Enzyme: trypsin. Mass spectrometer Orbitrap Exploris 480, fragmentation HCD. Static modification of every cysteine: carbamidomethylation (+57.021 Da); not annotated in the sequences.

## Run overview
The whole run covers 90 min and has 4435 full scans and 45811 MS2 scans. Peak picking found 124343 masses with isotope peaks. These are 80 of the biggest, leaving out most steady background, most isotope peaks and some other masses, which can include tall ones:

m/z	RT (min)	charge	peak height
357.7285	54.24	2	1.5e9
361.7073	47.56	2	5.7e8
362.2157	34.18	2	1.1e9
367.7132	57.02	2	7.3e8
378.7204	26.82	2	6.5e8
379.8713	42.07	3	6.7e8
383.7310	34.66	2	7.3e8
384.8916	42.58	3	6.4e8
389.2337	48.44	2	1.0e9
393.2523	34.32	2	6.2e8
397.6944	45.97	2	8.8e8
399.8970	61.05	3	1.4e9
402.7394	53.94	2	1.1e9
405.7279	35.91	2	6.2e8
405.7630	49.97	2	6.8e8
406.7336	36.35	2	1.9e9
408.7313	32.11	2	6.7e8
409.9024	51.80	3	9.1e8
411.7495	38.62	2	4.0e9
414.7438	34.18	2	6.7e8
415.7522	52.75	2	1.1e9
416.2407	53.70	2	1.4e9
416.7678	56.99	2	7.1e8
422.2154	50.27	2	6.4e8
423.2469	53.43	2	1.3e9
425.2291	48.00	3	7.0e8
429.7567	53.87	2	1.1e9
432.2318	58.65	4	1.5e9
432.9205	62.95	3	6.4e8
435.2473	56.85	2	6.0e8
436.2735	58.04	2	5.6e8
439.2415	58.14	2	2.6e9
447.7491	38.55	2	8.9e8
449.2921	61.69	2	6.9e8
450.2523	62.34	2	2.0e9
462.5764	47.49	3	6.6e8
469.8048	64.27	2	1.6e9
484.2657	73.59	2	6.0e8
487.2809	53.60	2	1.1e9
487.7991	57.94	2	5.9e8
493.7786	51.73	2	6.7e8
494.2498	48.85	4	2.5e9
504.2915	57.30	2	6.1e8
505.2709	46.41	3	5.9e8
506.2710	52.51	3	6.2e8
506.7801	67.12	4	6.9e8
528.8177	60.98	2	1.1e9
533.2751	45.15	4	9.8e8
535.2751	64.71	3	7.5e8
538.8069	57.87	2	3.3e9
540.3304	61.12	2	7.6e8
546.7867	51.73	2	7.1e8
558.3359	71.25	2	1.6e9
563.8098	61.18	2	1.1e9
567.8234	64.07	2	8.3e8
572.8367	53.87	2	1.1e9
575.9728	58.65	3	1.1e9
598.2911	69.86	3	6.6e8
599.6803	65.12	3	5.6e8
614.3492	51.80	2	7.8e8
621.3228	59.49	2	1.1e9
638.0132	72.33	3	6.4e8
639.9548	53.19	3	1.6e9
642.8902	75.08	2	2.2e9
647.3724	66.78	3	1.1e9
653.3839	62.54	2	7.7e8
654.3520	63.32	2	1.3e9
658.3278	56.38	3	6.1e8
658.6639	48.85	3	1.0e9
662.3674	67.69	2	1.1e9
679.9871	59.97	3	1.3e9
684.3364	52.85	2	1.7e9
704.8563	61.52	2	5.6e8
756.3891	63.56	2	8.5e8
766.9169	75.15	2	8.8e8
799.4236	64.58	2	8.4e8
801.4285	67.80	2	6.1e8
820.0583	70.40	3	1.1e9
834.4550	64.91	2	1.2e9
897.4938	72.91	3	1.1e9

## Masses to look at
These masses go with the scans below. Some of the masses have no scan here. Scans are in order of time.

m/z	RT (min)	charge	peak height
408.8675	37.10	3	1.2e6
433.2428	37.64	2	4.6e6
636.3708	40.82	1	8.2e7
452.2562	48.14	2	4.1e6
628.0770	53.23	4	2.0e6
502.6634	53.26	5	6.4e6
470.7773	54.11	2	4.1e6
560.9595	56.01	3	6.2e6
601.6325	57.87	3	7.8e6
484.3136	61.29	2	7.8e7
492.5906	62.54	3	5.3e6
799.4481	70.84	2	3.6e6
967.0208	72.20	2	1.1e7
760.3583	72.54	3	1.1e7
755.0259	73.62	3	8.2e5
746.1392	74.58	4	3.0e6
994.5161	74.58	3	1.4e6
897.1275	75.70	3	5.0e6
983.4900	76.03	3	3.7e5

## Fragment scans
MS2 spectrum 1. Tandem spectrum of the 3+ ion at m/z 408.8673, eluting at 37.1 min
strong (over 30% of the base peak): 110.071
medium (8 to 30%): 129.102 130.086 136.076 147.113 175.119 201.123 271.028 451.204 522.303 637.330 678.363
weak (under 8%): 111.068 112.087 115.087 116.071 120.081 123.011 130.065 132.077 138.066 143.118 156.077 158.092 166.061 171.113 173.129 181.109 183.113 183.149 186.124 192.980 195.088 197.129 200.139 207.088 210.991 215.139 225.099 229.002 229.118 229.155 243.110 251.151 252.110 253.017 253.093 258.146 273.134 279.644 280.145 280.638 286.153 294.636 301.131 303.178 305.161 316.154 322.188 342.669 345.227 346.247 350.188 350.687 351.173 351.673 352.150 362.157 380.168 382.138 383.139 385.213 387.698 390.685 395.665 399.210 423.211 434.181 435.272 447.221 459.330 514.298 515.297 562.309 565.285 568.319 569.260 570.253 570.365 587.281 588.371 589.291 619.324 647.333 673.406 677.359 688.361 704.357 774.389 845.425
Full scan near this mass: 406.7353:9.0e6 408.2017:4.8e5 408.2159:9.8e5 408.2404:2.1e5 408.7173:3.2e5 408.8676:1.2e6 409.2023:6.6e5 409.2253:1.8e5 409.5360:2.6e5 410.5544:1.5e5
Possible sequences:
1. HNQAHDSLFR - firm, 99%
What each peak is:
110.071	Imm-H
637.330	y5
201.123	internal SL
175.119	y1
522.303	y4
451.204	b4
120.081	Imm-F
253.093	internal HD
380.168	b3
774.389	y6
252.110	b2
352.150	b6^2+
158.092	y1-NH3
362.157	b3-H2O
305.161	y2-NH3
243.110	internal NQ
387.698	y6^2+
183.113	internal SL-H2O
173.129	internal SL-CO
294.636	b5^2+
845.425	y7
322.188	y2
395.665	b7^2+
435.272	y3
112.087	Imm-R-NH3
423.211	a4
225.099	internal HD-CO
570.253	b5-H2O
619.324	y5-H2O
434.181	b4-NH3
Another precursor seems to contribute: LGSLANDK, 2+, precursor 409.23. Ions: y1 147.113, b2 171.113, b3 258.146, y4 447.221, y6 647.333, y7 704.357

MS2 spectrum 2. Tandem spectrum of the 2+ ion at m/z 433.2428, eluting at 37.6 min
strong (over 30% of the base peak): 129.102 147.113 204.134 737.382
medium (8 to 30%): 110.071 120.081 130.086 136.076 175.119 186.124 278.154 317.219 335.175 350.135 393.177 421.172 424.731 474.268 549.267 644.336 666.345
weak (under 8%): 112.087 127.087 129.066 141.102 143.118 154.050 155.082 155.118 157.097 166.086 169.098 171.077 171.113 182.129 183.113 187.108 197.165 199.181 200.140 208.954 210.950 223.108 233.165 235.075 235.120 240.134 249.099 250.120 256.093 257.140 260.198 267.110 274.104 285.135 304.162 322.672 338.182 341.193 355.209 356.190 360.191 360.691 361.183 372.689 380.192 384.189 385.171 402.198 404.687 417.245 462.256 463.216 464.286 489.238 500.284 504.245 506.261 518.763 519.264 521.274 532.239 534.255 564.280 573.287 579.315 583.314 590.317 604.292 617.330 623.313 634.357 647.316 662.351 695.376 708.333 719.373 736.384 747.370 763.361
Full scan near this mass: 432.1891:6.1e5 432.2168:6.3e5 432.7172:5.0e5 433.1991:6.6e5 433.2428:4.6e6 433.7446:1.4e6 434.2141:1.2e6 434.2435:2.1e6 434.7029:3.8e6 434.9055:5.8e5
Possible sequences:
1. KASDFIGK - firm, 99%
What each peak is:
129.102	y1-H2O
204.134	y2
737.382	y7
147.113	y1
120.081	Imm-F
666.345	y6
130.086	y1-NH3
421.172	internal ASDF
644.336	b6-H2O
350.135	internal SDF
317.219	y3
424.731	precursor-NH3^2+
186.124	y2-H2O
549.267	b5
464.286	y4
274.104	internal ASD
385.171	b4-NH3
532.239	b5-NH3
183.113	b2-NH3
402.198	b4
634.357	a6
187.108	y2-NH3
200.140	b2
719.373	b7
322.672	b6-H2O^2+
662.351	b6
579.315	y5
521.274	a5
182.129	b2-H2O
463.216	internal SDFI
360.191	b7^2+
384.189	b4-H2O
256.093	internal ASD-H2O

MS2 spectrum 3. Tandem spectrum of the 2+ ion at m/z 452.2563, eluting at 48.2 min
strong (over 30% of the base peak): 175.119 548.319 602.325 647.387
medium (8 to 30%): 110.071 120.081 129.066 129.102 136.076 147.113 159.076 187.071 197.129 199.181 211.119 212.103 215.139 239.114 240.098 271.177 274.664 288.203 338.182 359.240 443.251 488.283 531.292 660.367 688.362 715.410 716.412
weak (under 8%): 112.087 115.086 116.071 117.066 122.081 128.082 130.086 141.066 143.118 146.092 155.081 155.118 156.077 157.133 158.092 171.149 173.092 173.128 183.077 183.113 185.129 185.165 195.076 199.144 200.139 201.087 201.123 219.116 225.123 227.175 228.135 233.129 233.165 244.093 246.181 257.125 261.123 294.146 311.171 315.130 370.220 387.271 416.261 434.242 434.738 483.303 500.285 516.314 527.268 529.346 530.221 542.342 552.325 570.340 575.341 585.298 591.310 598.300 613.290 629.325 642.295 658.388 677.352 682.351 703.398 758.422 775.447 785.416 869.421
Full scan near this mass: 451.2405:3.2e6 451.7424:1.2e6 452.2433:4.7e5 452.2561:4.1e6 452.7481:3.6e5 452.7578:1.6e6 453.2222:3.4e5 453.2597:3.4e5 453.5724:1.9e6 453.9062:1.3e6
Possible sequences:
1. QQVPYIR - firm, 99%
What each peak is:
548.319	y4
175.119	y1
647.387	y5
240.098	b2-NH3
443.251	precursor-H2O^2+
239.114	b2-H2O
274.664	y4^2+
136.076	Imm-Y
288.203	y2
197.129	internal VP
338.182	b3-H2O
531.292	y4-NH3
271.177	y2-NH3
257.125	b2
158.092	y1-NH3
261.123	internal PY
775.447	y6
233.129	internal PY-CO
112.087	Imm-R-NH3
598.300	b5-H2O
200.139	internal QV-CO
228.135	internal QV
434.242	y3-NH3
758.422	y6-NH3

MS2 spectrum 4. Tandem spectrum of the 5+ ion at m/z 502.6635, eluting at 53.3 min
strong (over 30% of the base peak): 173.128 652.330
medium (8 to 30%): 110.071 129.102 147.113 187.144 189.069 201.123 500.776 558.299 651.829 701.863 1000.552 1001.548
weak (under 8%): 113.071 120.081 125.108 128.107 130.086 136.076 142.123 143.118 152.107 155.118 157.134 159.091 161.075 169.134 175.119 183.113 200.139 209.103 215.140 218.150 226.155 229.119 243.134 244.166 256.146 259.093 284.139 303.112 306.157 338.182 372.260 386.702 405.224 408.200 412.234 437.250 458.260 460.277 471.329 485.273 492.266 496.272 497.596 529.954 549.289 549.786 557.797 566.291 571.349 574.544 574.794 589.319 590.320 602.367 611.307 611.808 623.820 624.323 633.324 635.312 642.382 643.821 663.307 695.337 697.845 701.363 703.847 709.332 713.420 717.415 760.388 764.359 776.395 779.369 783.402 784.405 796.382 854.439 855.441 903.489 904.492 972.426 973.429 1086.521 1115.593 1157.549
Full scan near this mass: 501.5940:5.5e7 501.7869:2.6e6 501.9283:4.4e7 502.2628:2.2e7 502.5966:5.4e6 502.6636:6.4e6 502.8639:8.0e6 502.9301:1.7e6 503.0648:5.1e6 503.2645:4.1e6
Possible sequences:
1. LTPAHVEEILNAHTDEHMVKPK - good, 90%
What each peak is:
129.102	y1-H2O
147.113	y1
110.071	Imm-H
187.144	a2
244.166	y2
695.337	y12-NH3^2+
215.140	b2
130.086	y1-NH3
226.155	y2-H2O
703.847	y12^2+
611.808	y10^2+ M+1
372.260	y3
611.307	y10^2+
602.367	y5
471.329	y4
760.388	y13^2+
Another precursor seems to contribute: TVGMNPWKEEIAK, 3+, precursor 501.59. Ions: b2 201.123, y2 218.150, y4 460.277, y5 589.319, y6 717.415, y7 903.489, y8 1000.552

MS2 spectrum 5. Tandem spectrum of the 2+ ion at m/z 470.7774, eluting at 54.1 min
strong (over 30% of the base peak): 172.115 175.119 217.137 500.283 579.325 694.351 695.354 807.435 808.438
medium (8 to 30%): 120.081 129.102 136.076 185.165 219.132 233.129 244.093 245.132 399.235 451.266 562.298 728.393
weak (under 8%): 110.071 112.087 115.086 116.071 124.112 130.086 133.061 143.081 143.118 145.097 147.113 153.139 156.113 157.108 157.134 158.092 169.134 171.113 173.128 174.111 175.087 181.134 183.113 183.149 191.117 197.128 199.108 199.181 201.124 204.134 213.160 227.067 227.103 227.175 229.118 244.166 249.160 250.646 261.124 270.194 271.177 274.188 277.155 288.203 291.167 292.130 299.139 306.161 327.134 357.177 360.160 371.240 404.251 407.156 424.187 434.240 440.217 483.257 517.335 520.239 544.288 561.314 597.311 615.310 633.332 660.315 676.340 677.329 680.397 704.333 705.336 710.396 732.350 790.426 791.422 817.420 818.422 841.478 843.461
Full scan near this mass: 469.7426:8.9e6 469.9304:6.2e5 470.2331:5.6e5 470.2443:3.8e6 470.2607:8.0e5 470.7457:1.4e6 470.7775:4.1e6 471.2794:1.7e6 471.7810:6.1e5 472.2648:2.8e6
Possible sequences:
1. VLLDPEVR - good, 90%
What each peak is:
500.283	y4
175.119	y1
185.165	a2
728.393	y6
213.160	b2
615.310	y5
274.188	y2
158.092	y1-NH3
112.087	Imm-R-NH3
841.478	y7
250.646	y4^2+
483.257	y4-NH3
157.108	y1-H2O
Another precursor seems to contribute: MLDQYLR, 2+, precursor 469.74. Ions: b2 245.132, y2 288.203, b3 360.160, y3 451.266, y4 579.325, y5 694.351, y6 807.435

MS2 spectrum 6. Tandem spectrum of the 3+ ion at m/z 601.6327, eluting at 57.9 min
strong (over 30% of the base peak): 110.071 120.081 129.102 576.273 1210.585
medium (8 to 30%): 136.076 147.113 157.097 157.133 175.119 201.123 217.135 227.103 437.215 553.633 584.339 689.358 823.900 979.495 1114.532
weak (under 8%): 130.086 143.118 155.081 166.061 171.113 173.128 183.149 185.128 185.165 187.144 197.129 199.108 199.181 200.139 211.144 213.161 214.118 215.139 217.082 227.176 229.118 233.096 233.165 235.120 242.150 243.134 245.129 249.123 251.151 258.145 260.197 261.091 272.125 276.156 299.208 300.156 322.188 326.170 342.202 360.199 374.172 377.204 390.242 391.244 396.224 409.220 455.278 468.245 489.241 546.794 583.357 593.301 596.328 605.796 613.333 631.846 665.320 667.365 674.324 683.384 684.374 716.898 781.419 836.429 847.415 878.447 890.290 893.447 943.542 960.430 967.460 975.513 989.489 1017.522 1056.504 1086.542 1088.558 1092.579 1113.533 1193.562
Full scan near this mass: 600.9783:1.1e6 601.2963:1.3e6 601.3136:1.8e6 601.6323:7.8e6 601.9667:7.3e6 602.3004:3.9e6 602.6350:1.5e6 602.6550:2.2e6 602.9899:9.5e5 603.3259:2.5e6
Possible sequences:
1. GVDAIHPGYGFLSENAR - firm, 99%
What each peak is:
129.102	a2
110.071	Imm-H
1210.585	y11
120.081	Imm-F
576.273	y5
157.097	b2
689.358	y6
136.076	Imm-Y
175.119	y1
437.215	internal DAIH
1114.532	b11
157.133	internal AI-CO
201.123	internal LS
823.900	y15^2+
665.320	y12-H2O^2+
1113.533	y10
360.199	y3
893.447	y8
593.301	b6
489.241	y4
173.128	internal LS-CO
272.125	b3
967.460	b10
185.128	internal AI
605.796	y11^2+
235.120	internal HP
155.081	internal PG
322.188	internal AIH
674.324	y12^2+
836.429	y7
300.156	internal DAI
1086.542	a11
1193.562	y11-NH3
217.082	internal SE
251.151	internal IH
1056.504	y9

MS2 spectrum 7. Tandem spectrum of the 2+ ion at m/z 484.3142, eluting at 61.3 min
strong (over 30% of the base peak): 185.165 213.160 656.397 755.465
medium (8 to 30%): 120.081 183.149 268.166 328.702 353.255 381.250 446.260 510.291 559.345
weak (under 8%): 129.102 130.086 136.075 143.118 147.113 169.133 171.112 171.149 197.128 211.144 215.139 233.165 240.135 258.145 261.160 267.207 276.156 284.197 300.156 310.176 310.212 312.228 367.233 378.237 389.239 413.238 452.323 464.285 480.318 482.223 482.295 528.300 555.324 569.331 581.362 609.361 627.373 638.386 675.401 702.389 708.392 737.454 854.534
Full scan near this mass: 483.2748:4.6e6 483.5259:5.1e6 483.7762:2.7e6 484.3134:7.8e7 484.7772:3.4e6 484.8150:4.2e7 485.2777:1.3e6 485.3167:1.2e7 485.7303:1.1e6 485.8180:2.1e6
Possible sequences:
1. LVVPIGLEK - firm, 99%
What each peak is:
656.397	y6
185.165	a2
213.160	b2
755.465	y7
446.260	y4
328.702	y6^2+
510.291	internal PIGLE
559.345	y5
268.166	internal PIG
381.250	internal PIGL
183.149	internal PI-CO
211.144	internal PI
147.113	y1
854.534	y8
276.156	y2
129.102	y1-H2O
197.128	internal VP
258.145	y2-H2O
638.386	y6-H2O
737.454	y7-H2O
367.233	internal VPIG
378.237	y7^2+
389.239	y3
312.228	b3
130.086	y1-NH3
169.133	internal VP-CO
300.156	internal GLE
143.118	internal IG-CO
171.112	internal IG
310.212	internal VPI
413.238	internal IGLE
284.197	internal IGL

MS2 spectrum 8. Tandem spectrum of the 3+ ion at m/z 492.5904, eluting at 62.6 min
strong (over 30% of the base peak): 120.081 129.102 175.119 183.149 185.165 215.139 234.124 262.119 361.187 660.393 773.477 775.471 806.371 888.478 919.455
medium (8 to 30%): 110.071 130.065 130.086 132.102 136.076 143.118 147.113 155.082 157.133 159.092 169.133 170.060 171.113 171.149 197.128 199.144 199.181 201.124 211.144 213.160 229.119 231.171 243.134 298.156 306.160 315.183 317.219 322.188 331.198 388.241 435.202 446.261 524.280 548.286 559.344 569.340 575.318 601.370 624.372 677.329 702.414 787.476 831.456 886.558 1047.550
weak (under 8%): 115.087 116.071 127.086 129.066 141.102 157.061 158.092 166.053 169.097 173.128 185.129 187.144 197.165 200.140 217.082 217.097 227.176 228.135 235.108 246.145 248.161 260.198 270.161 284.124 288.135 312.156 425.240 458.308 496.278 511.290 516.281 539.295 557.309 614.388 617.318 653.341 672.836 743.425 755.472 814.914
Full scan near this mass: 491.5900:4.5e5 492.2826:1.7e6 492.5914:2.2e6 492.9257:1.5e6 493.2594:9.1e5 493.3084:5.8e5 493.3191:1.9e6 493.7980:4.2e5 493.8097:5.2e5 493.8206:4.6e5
Possible sequences:
1. LEWKLEELEMR - firm, 99%
What each peak is:
919.455	y7
215.139	a2
806.371	y6
175.119	y1
159.092	Imm-W
306.160	y2
677.329	y5
243.134	b2
548.286	y4
435.202	y3
524.280	y8^2+
1047.550	y8
672.836	y10-H2O^2+
158.092	y1-NH3
617.318	y9^2+
539.295	b4-H2O
557.309	b4

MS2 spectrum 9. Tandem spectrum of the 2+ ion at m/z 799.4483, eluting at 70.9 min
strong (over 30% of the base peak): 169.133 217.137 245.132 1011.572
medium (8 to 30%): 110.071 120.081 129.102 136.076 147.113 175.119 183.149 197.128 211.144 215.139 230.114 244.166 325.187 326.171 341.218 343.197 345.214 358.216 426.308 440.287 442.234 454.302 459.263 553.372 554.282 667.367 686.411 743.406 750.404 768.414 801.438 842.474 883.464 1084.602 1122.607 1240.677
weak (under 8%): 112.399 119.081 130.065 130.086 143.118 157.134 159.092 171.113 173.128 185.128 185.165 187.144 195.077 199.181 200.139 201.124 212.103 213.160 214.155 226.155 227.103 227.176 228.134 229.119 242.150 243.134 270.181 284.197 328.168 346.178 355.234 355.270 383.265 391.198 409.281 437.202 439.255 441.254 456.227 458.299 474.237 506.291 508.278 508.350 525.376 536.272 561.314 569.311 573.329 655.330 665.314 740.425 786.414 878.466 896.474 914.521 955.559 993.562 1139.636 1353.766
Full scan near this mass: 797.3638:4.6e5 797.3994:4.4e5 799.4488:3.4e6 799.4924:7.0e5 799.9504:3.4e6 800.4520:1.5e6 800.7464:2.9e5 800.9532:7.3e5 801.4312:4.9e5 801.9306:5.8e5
Possible sequences:
1. LMITQPLDLDLTPK - firm, 99%
What each peak is:
1011.572	y9
245.132	b2
217.137	a2
244.166	y2
1240.677	y11
129.102	y1-H2O
215.139	internal IT
554.282	internal PLDLD
230.114	internal TQ
326.171	internal PLD
197.128	internal IT-H2O
343.197	internal ITQ
325.187	internal ITQ-H2O
440.287	y4-H2O
358.216	b3
147.113	y1
686.411	y6
345.214	y3
667.367	internal PLDLDL
183.149	internal PL-CO
459.263	b4
801.438	y7
211.144	internal PL
201.124	internal LD-CO
993.562	y9-H2O
441.254	b4-H2O
187.144	internal IT-CO
212.103	internal TQ-H2O
458.299	y4
561.314	y10-H2O^2+
1353.766	y12
130.086	y1-NH3
914.521	y8
506.291	y9^2+
474.237	internal MITQ
573.329	y5
439.255	internal PLDL
1139.636	y10
229.119	internal LD
328.168	internal MIT-H2O
346.178	internal MIT
226.155	y2-H2O
569.311	b5-H2O

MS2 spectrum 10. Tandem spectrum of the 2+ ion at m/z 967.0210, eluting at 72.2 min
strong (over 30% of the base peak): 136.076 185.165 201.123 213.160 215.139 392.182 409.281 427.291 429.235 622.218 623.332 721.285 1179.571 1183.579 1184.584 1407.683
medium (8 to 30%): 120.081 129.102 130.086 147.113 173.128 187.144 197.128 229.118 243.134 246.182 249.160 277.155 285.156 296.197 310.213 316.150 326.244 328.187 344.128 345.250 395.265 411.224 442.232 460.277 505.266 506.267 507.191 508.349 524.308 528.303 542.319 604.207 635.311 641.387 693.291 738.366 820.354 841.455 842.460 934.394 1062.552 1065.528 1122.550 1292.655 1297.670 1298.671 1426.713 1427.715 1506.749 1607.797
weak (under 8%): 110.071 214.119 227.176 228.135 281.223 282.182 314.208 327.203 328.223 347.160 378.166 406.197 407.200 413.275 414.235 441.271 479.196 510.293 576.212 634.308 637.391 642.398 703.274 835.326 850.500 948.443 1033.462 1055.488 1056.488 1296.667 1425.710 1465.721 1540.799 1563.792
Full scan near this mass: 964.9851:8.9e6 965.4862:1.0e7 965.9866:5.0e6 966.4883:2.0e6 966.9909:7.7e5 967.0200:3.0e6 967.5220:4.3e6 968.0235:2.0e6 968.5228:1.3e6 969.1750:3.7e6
Possible sequences:
1. VILTVDIGGVPMDYDVVK - firm, 99%
What each peak is:
1179.571	y11
213.160	b2
185.165	a2
136.076	Imm-Y
622.218	internal PMDYD
409.281	b4-H2O
1407.683	y13
429.235	internal LTVD
721.285	internal PMDYDV
215.139	internal LT
201.123	internal TV
427.291	b4
326.244	b3
1122.550	y10
229.118	internal DI
641.387	b6
1292.655	y12
316.150	internal TVD
344.128	internal PMD
296.197	internal LTV-H2O
508.349	b5-H2O
460.277	y4
147.113	y1
129.102	y1-H2O
173.128	internal TV-CO
738.366	y6
507.191	internal PMDY
1506.749	y14
1065.528	y9
246.182	y2
197.128	internal VP
345.250	y3
328.187	internal VDI
187.144	internal LT-CO
130.086	y1-NH3
1607.797	y15
227.176	internal IL
328.223	y3-NH3
948.443	y8-H2O
327.203	internal IGGV
228.135	internal IGG
314.208	internal LTV
214.119	internal GGV
850.500	b9-H2O
378.166	internal YDV

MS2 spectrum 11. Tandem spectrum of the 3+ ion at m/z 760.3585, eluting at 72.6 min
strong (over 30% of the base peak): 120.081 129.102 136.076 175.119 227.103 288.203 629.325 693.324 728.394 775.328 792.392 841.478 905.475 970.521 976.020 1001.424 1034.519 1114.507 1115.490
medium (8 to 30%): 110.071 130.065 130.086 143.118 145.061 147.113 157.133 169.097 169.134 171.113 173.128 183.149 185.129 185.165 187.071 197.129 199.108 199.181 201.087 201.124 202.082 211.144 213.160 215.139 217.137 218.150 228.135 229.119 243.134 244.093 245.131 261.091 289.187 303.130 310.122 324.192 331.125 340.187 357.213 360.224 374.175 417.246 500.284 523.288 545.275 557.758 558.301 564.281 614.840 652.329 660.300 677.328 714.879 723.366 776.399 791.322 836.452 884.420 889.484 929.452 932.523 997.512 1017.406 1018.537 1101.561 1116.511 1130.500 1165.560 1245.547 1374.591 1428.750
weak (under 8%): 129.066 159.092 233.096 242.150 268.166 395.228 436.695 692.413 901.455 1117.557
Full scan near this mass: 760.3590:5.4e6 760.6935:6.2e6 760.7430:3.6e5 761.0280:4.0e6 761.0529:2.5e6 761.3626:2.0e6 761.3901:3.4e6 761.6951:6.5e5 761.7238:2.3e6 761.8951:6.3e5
Possible sequences:
1. KADMVDDPELMELVEM[Oxidation]EIR - firm, 99%
What each peak is:
1001.424	b9
792.392	y6
1114.507	b10
693.324	y5
775.328	b7
728.394	y6-CH4SO
175.119	y1
905.475	y7
629.325	y5-CH4SO
841.478	y7-CH4SO
970.521	y8-CH4SO
1034.519	y8
288.203	y2
564.281	y4
1101.561	y9-CH4SO
1165.560	y9
1374.591	b12
660.300	b6
500.284	y4-CH4SO
417.246	y3
1245.547	b11
340.187	internal PEL
545.275	b5
374.175	internal ELM
557.758	b10^2+
436.695	b8^2+

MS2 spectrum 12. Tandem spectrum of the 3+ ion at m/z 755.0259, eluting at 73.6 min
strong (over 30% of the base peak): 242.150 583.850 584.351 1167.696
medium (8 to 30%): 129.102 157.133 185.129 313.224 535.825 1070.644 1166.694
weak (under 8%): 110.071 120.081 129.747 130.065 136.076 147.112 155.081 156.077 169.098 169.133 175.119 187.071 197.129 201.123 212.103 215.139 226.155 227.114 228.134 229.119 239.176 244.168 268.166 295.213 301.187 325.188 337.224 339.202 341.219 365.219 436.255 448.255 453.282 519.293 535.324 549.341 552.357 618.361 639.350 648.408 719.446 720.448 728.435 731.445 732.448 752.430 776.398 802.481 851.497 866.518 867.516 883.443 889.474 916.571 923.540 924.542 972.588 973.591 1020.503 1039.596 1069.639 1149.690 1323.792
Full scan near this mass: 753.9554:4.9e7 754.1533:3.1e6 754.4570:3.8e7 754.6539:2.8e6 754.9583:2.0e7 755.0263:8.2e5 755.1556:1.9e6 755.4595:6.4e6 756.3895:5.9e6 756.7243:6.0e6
Possible sequences:
1. KADMVDDPELMELVEMEIR - tentative, 45%
2. something unlisted - tentative, 55%
What each peak is:
776.398	y6
175.119	y1
889.474	y7

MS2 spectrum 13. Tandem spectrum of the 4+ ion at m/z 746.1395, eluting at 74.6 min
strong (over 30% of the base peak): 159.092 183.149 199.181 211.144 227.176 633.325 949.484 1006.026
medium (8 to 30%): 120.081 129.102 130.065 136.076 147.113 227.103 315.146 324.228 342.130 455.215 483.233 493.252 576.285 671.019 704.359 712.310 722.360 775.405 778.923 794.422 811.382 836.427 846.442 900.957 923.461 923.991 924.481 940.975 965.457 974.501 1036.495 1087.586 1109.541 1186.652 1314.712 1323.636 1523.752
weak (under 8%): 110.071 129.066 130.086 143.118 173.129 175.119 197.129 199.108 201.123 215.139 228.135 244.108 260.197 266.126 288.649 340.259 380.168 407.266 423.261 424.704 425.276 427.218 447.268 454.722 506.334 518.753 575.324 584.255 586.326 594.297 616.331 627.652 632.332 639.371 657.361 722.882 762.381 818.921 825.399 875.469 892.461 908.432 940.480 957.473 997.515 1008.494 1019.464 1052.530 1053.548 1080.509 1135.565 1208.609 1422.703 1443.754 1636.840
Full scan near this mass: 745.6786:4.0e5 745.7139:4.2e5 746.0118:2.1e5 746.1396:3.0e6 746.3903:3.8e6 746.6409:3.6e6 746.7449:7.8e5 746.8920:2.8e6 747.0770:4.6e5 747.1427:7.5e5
Possible sequences:
1. HQNLTQWGAVPLLTVDVWEHAYYLK - firm, 99%
What each peak is:
159.092	Imm-W
722.360	b6
1036.495	b9
923.991	y15^2+
1323.636	y10
136.076	Imm-Y
483.233	b8^2+
1109.541	y8
129.102	y1-H2O
147.113	y1
965.457	b8
324.228	internal PLL
493.252	b4
1523.752	y12
576.285	b5-H2O
315.146	internal WGA
923.461	y7
794.422	y6
818.921	y13^2+
288.649	b5-H2O^2+
1422.703	y11
110.071	Imm-H
1135.565	b10
639.371	internal PLLTVD
260.197	y2
762.381	y12^2+
425.276	internal PLLT
594.297	b5
266.126	b2
657.361	y5
616.331	y15^3+
586.326	y4
454.722	b7^2+
1208.609	y9
130.086	y1-NH3
423.261	y3
228.135	internal GAV
518.753	b9^2+
380.168	b3
875.469	y14^2+
1019.464	b9-NH3
908.432	b7
1636.840	y13
Another precursor seems to contribute: LILPEDIEQVIQAAEQSGRK, 3+, precursor 746.41. Ions: b2 227.176, b3 340.259, y4 447.268, y5 575.324, y7 775.405, y8 846.442, y9 974.501, y10 1087.586, y11 1186.652, y12 1314.712, y13 1443.754

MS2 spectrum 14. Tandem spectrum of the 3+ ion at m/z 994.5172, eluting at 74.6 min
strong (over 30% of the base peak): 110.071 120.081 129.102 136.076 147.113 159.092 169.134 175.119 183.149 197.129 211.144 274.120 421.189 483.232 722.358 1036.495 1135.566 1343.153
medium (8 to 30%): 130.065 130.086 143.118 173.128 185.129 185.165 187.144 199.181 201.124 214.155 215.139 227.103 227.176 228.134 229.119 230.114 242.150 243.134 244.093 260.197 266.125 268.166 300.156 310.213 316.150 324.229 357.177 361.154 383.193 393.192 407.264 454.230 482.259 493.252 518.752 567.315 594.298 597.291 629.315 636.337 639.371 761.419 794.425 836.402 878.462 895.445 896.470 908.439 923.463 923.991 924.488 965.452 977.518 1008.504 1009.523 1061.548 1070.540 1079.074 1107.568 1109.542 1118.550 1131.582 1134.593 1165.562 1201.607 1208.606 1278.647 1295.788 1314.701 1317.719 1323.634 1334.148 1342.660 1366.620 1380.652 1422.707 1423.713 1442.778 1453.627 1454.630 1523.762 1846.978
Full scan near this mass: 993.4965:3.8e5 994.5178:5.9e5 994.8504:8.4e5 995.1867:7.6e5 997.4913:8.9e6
The same neutral mass as scan 13, in a different charge state and at about the same time. Recurring here: scan 13's y6, y7, y8, y9, y10, y11, y12 and y15^2+.
Possible sequences:
1. HQNLTQWGAVPLLTVDVWEHAYYLK - firm, 99%
What each peak is:
1135.566	b10
1036.495	b9
136.076	Imm-Y
129.102	y1-H2O
110.071	Imm-H
159.092	Imm-W
722.358	b6
483.232	b8^2+
147.113	y1
924.488	y15^2+ M+1
1323.634	y10
324.229	internal PLL
1109.542	y8
965.452	b8
1523.762	y12
518.752	b9^2+
923.463	y7
130.086	y1-NH3
908.439	b7
794.425	y6
1846.978	y15
1208.606	y9
228.134	internal GAV
260.197	y2
493.252	b4
266.125	b2
639.371	internal PLLTVD
923.991	y15^2+
1107.568	a10
316.150	internal TVD
268.166	internal AVP
1008.504	a9
310.213	internal VPL
878.462	b16-H2O^2+
1423.713	y11 M+1
594.298	b5
1422.707	y11

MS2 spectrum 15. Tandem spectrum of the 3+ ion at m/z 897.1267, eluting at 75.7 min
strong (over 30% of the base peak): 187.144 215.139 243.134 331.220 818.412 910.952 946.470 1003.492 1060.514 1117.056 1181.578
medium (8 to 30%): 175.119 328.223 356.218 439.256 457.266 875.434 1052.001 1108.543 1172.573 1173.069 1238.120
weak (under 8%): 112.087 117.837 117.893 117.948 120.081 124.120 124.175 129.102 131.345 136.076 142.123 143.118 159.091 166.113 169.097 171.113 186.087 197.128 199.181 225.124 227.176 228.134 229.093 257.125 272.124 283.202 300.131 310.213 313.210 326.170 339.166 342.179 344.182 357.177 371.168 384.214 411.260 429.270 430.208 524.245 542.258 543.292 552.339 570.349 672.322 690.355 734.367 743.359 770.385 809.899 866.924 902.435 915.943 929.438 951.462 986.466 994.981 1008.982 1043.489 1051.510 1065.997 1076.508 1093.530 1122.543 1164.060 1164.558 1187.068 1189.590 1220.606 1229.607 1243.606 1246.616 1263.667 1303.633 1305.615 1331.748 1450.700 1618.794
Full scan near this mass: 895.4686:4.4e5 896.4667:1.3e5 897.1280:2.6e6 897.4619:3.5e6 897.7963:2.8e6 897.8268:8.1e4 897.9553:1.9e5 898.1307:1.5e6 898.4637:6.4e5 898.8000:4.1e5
Possible sequences:
1. TLLELNNAANPAFNLFWAGWDRR - firm, 99%
What each peak is:
215.139	b2
187.144	a2
1060.514	y18^2+
1117.056	y19^2+
910.952	y15^2+
818.412	y13^2+
1181.578	y20^2+
1003.492	y17^2+
331.220	y2
946.470	y7
243.134	internal LE
1238.120	y21^2+
328.223	b3
875.434	y14^2+
457.266	b4
1173.069	y20-NH3^2+
1052.001	y18-NH3^2+
175.119	y1
1108.543	y19-NH3^2+
356.218	internal LLE
439.256	b4-H2O
1172.573	y20-H2O^2+
1618.794	y13-NH3
1076.508	y8-NH3
1229.607	y21-NH3^2+
929.438	y7-NH3
743.359	y6-NH3
310.213	b3-H2O
994.981	y17-NH3^2+
227.176	internal LL
229.093	internal NN
313.210	y2-H2O
809.899	y13-NH3^2+
199.181	internal LL-CO
300.131	internal NNA
866.924	y14-NH3^2+
1303.633	y10-NH3
197.128	b2-H2O
166.113	y2^2+
429.270	a4
120.081	Imm-F
672.322	y5-NH3
228.134	internal LN
371.168	internal NNAA
1450.700	y11-NH3
734.367	y11^2+
186.087	internal NA
112.087	Imm-R-NH3
1189.590	y9-NH3
570.349	b5
552.339	b5-H2O
430.208	internal NPAF
1093.530	y8
339.166	internal ELN-H2O
225.124	internal LE-H2O
357.177	internal ELN
342.179	internal LNN
543.292	internal PAFNL
902.435	y15-NH3^2+
159.091	Imm-W
1051.510	y18-H2O^2+
257.125	internal NAA
169.097	internal PA

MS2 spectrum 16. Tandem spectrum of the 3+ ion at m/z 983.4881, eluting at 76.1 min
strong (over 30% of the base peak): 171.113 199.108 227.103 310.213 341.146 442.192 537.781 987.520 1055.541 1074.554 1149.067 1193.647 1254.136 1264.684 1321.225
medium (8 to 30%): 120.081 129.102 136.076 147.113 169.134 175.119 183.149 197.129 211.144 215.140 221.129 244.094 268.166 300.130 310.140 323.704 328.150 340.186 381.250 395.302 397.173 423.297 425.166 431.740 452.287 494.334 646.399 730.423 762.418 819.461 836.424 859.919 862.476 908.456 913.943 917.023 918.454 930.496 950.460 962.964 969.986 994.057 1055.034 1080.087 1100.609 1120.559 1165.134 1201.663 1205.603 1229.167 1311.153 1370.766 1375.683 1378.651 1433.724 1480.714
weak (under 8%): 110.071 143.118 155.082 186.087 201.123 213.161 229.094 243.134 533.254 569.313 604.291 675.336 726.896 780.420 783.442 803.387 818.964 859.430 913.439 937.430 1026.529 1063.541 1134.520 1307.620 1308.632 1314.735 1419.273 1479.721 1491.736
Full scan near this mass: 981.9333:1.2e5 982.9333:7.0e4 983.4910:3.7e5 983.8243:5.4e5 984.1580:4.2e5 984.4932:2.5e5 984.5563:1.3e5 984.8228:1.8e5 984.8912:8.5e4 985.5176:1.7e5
Possible sequences:
1. TPENPLGMGLITYLMAGDPDTDTTLRR - firm, 99%
What each peak is:
537.781	y9^2+
1254.136	y23^2+
1074.554	y9
1149.067	y21^2+
1055.541	y19^2+ M+1
227.103	internal PE
199.108	b2
341.146	internal PEN
171.113	a2
442.192	b4
175.119	y1
211.144	internal PL
1055.034	y19^2+
431.740	y7^2+
328.150	b3
136.076	Imm-Y
197.129	internal IT-H2O
183.149	internal PL-CO
1311.153	y24^2+
862.476	y7
1120.559	y20^2+
1205.603	y22^2+
646.399	y5
425.166	b4-NH3
1375.683	y25^2+
268.166	internal PLG
310.140	b3-H2O
323.704	y5^2+
913.943	y16^2+ M+1
244.094	internal EN
969.986	y17^2+
215.140	internal IT
569.313	internal PLGMGL
913.439	y16^2+
1026.529	y18^2+
Another precursor seems to contribute: TFPEIADELFQAAEADAK, 2+, precursor 983.48. Ions: y1 147.113, y5 533.254, y6 604.291, y7 675.336, y8 803.387, y9 950.460, y10 1063.541, y12 1307.620, y13 1378.651, y14 1491.736

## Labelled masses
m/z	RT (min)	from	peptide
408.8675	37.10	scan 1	HNQAHDSLFR
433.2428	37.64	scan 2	KASDFIGK
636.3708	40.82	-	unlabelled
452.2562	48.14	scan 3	QQVPYIR
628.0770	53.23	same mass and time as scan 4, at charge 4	LTPAHVEEILNAHTDEHMVKPK
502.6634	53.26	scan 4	LTPAHVEEILNAHTDEHMVKPK
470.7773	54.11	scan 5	VLLDPEVR
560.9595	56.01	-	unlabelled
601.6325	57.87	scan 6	GVDAIHPGYGFLSENAR
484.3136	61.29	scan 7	LVVPIGLEK
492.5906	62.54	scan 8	LEWKLEELEMR
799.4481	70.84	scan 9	LMITQPLDLDLTPK
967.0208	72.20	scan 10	VILTVDIGGVPMDYDVVK
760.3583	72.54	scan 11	KADMVDDPELMELVEM[Oxidation]EIR
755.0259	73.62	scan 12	KADMVDDPELMELVEMEIR (only a guess)
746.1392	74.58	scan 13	HQNLTQWGAVPLLTVDVWEHAYYLK
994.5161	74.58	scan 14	HQNLTQWGAVPLLTVDVWEHAYYLK
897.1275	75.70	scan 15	TLLELNNAANPAFNLFWAGWDRR
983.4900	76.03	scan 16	TPENPLGMGLITYLMAGDPDTDTTLRR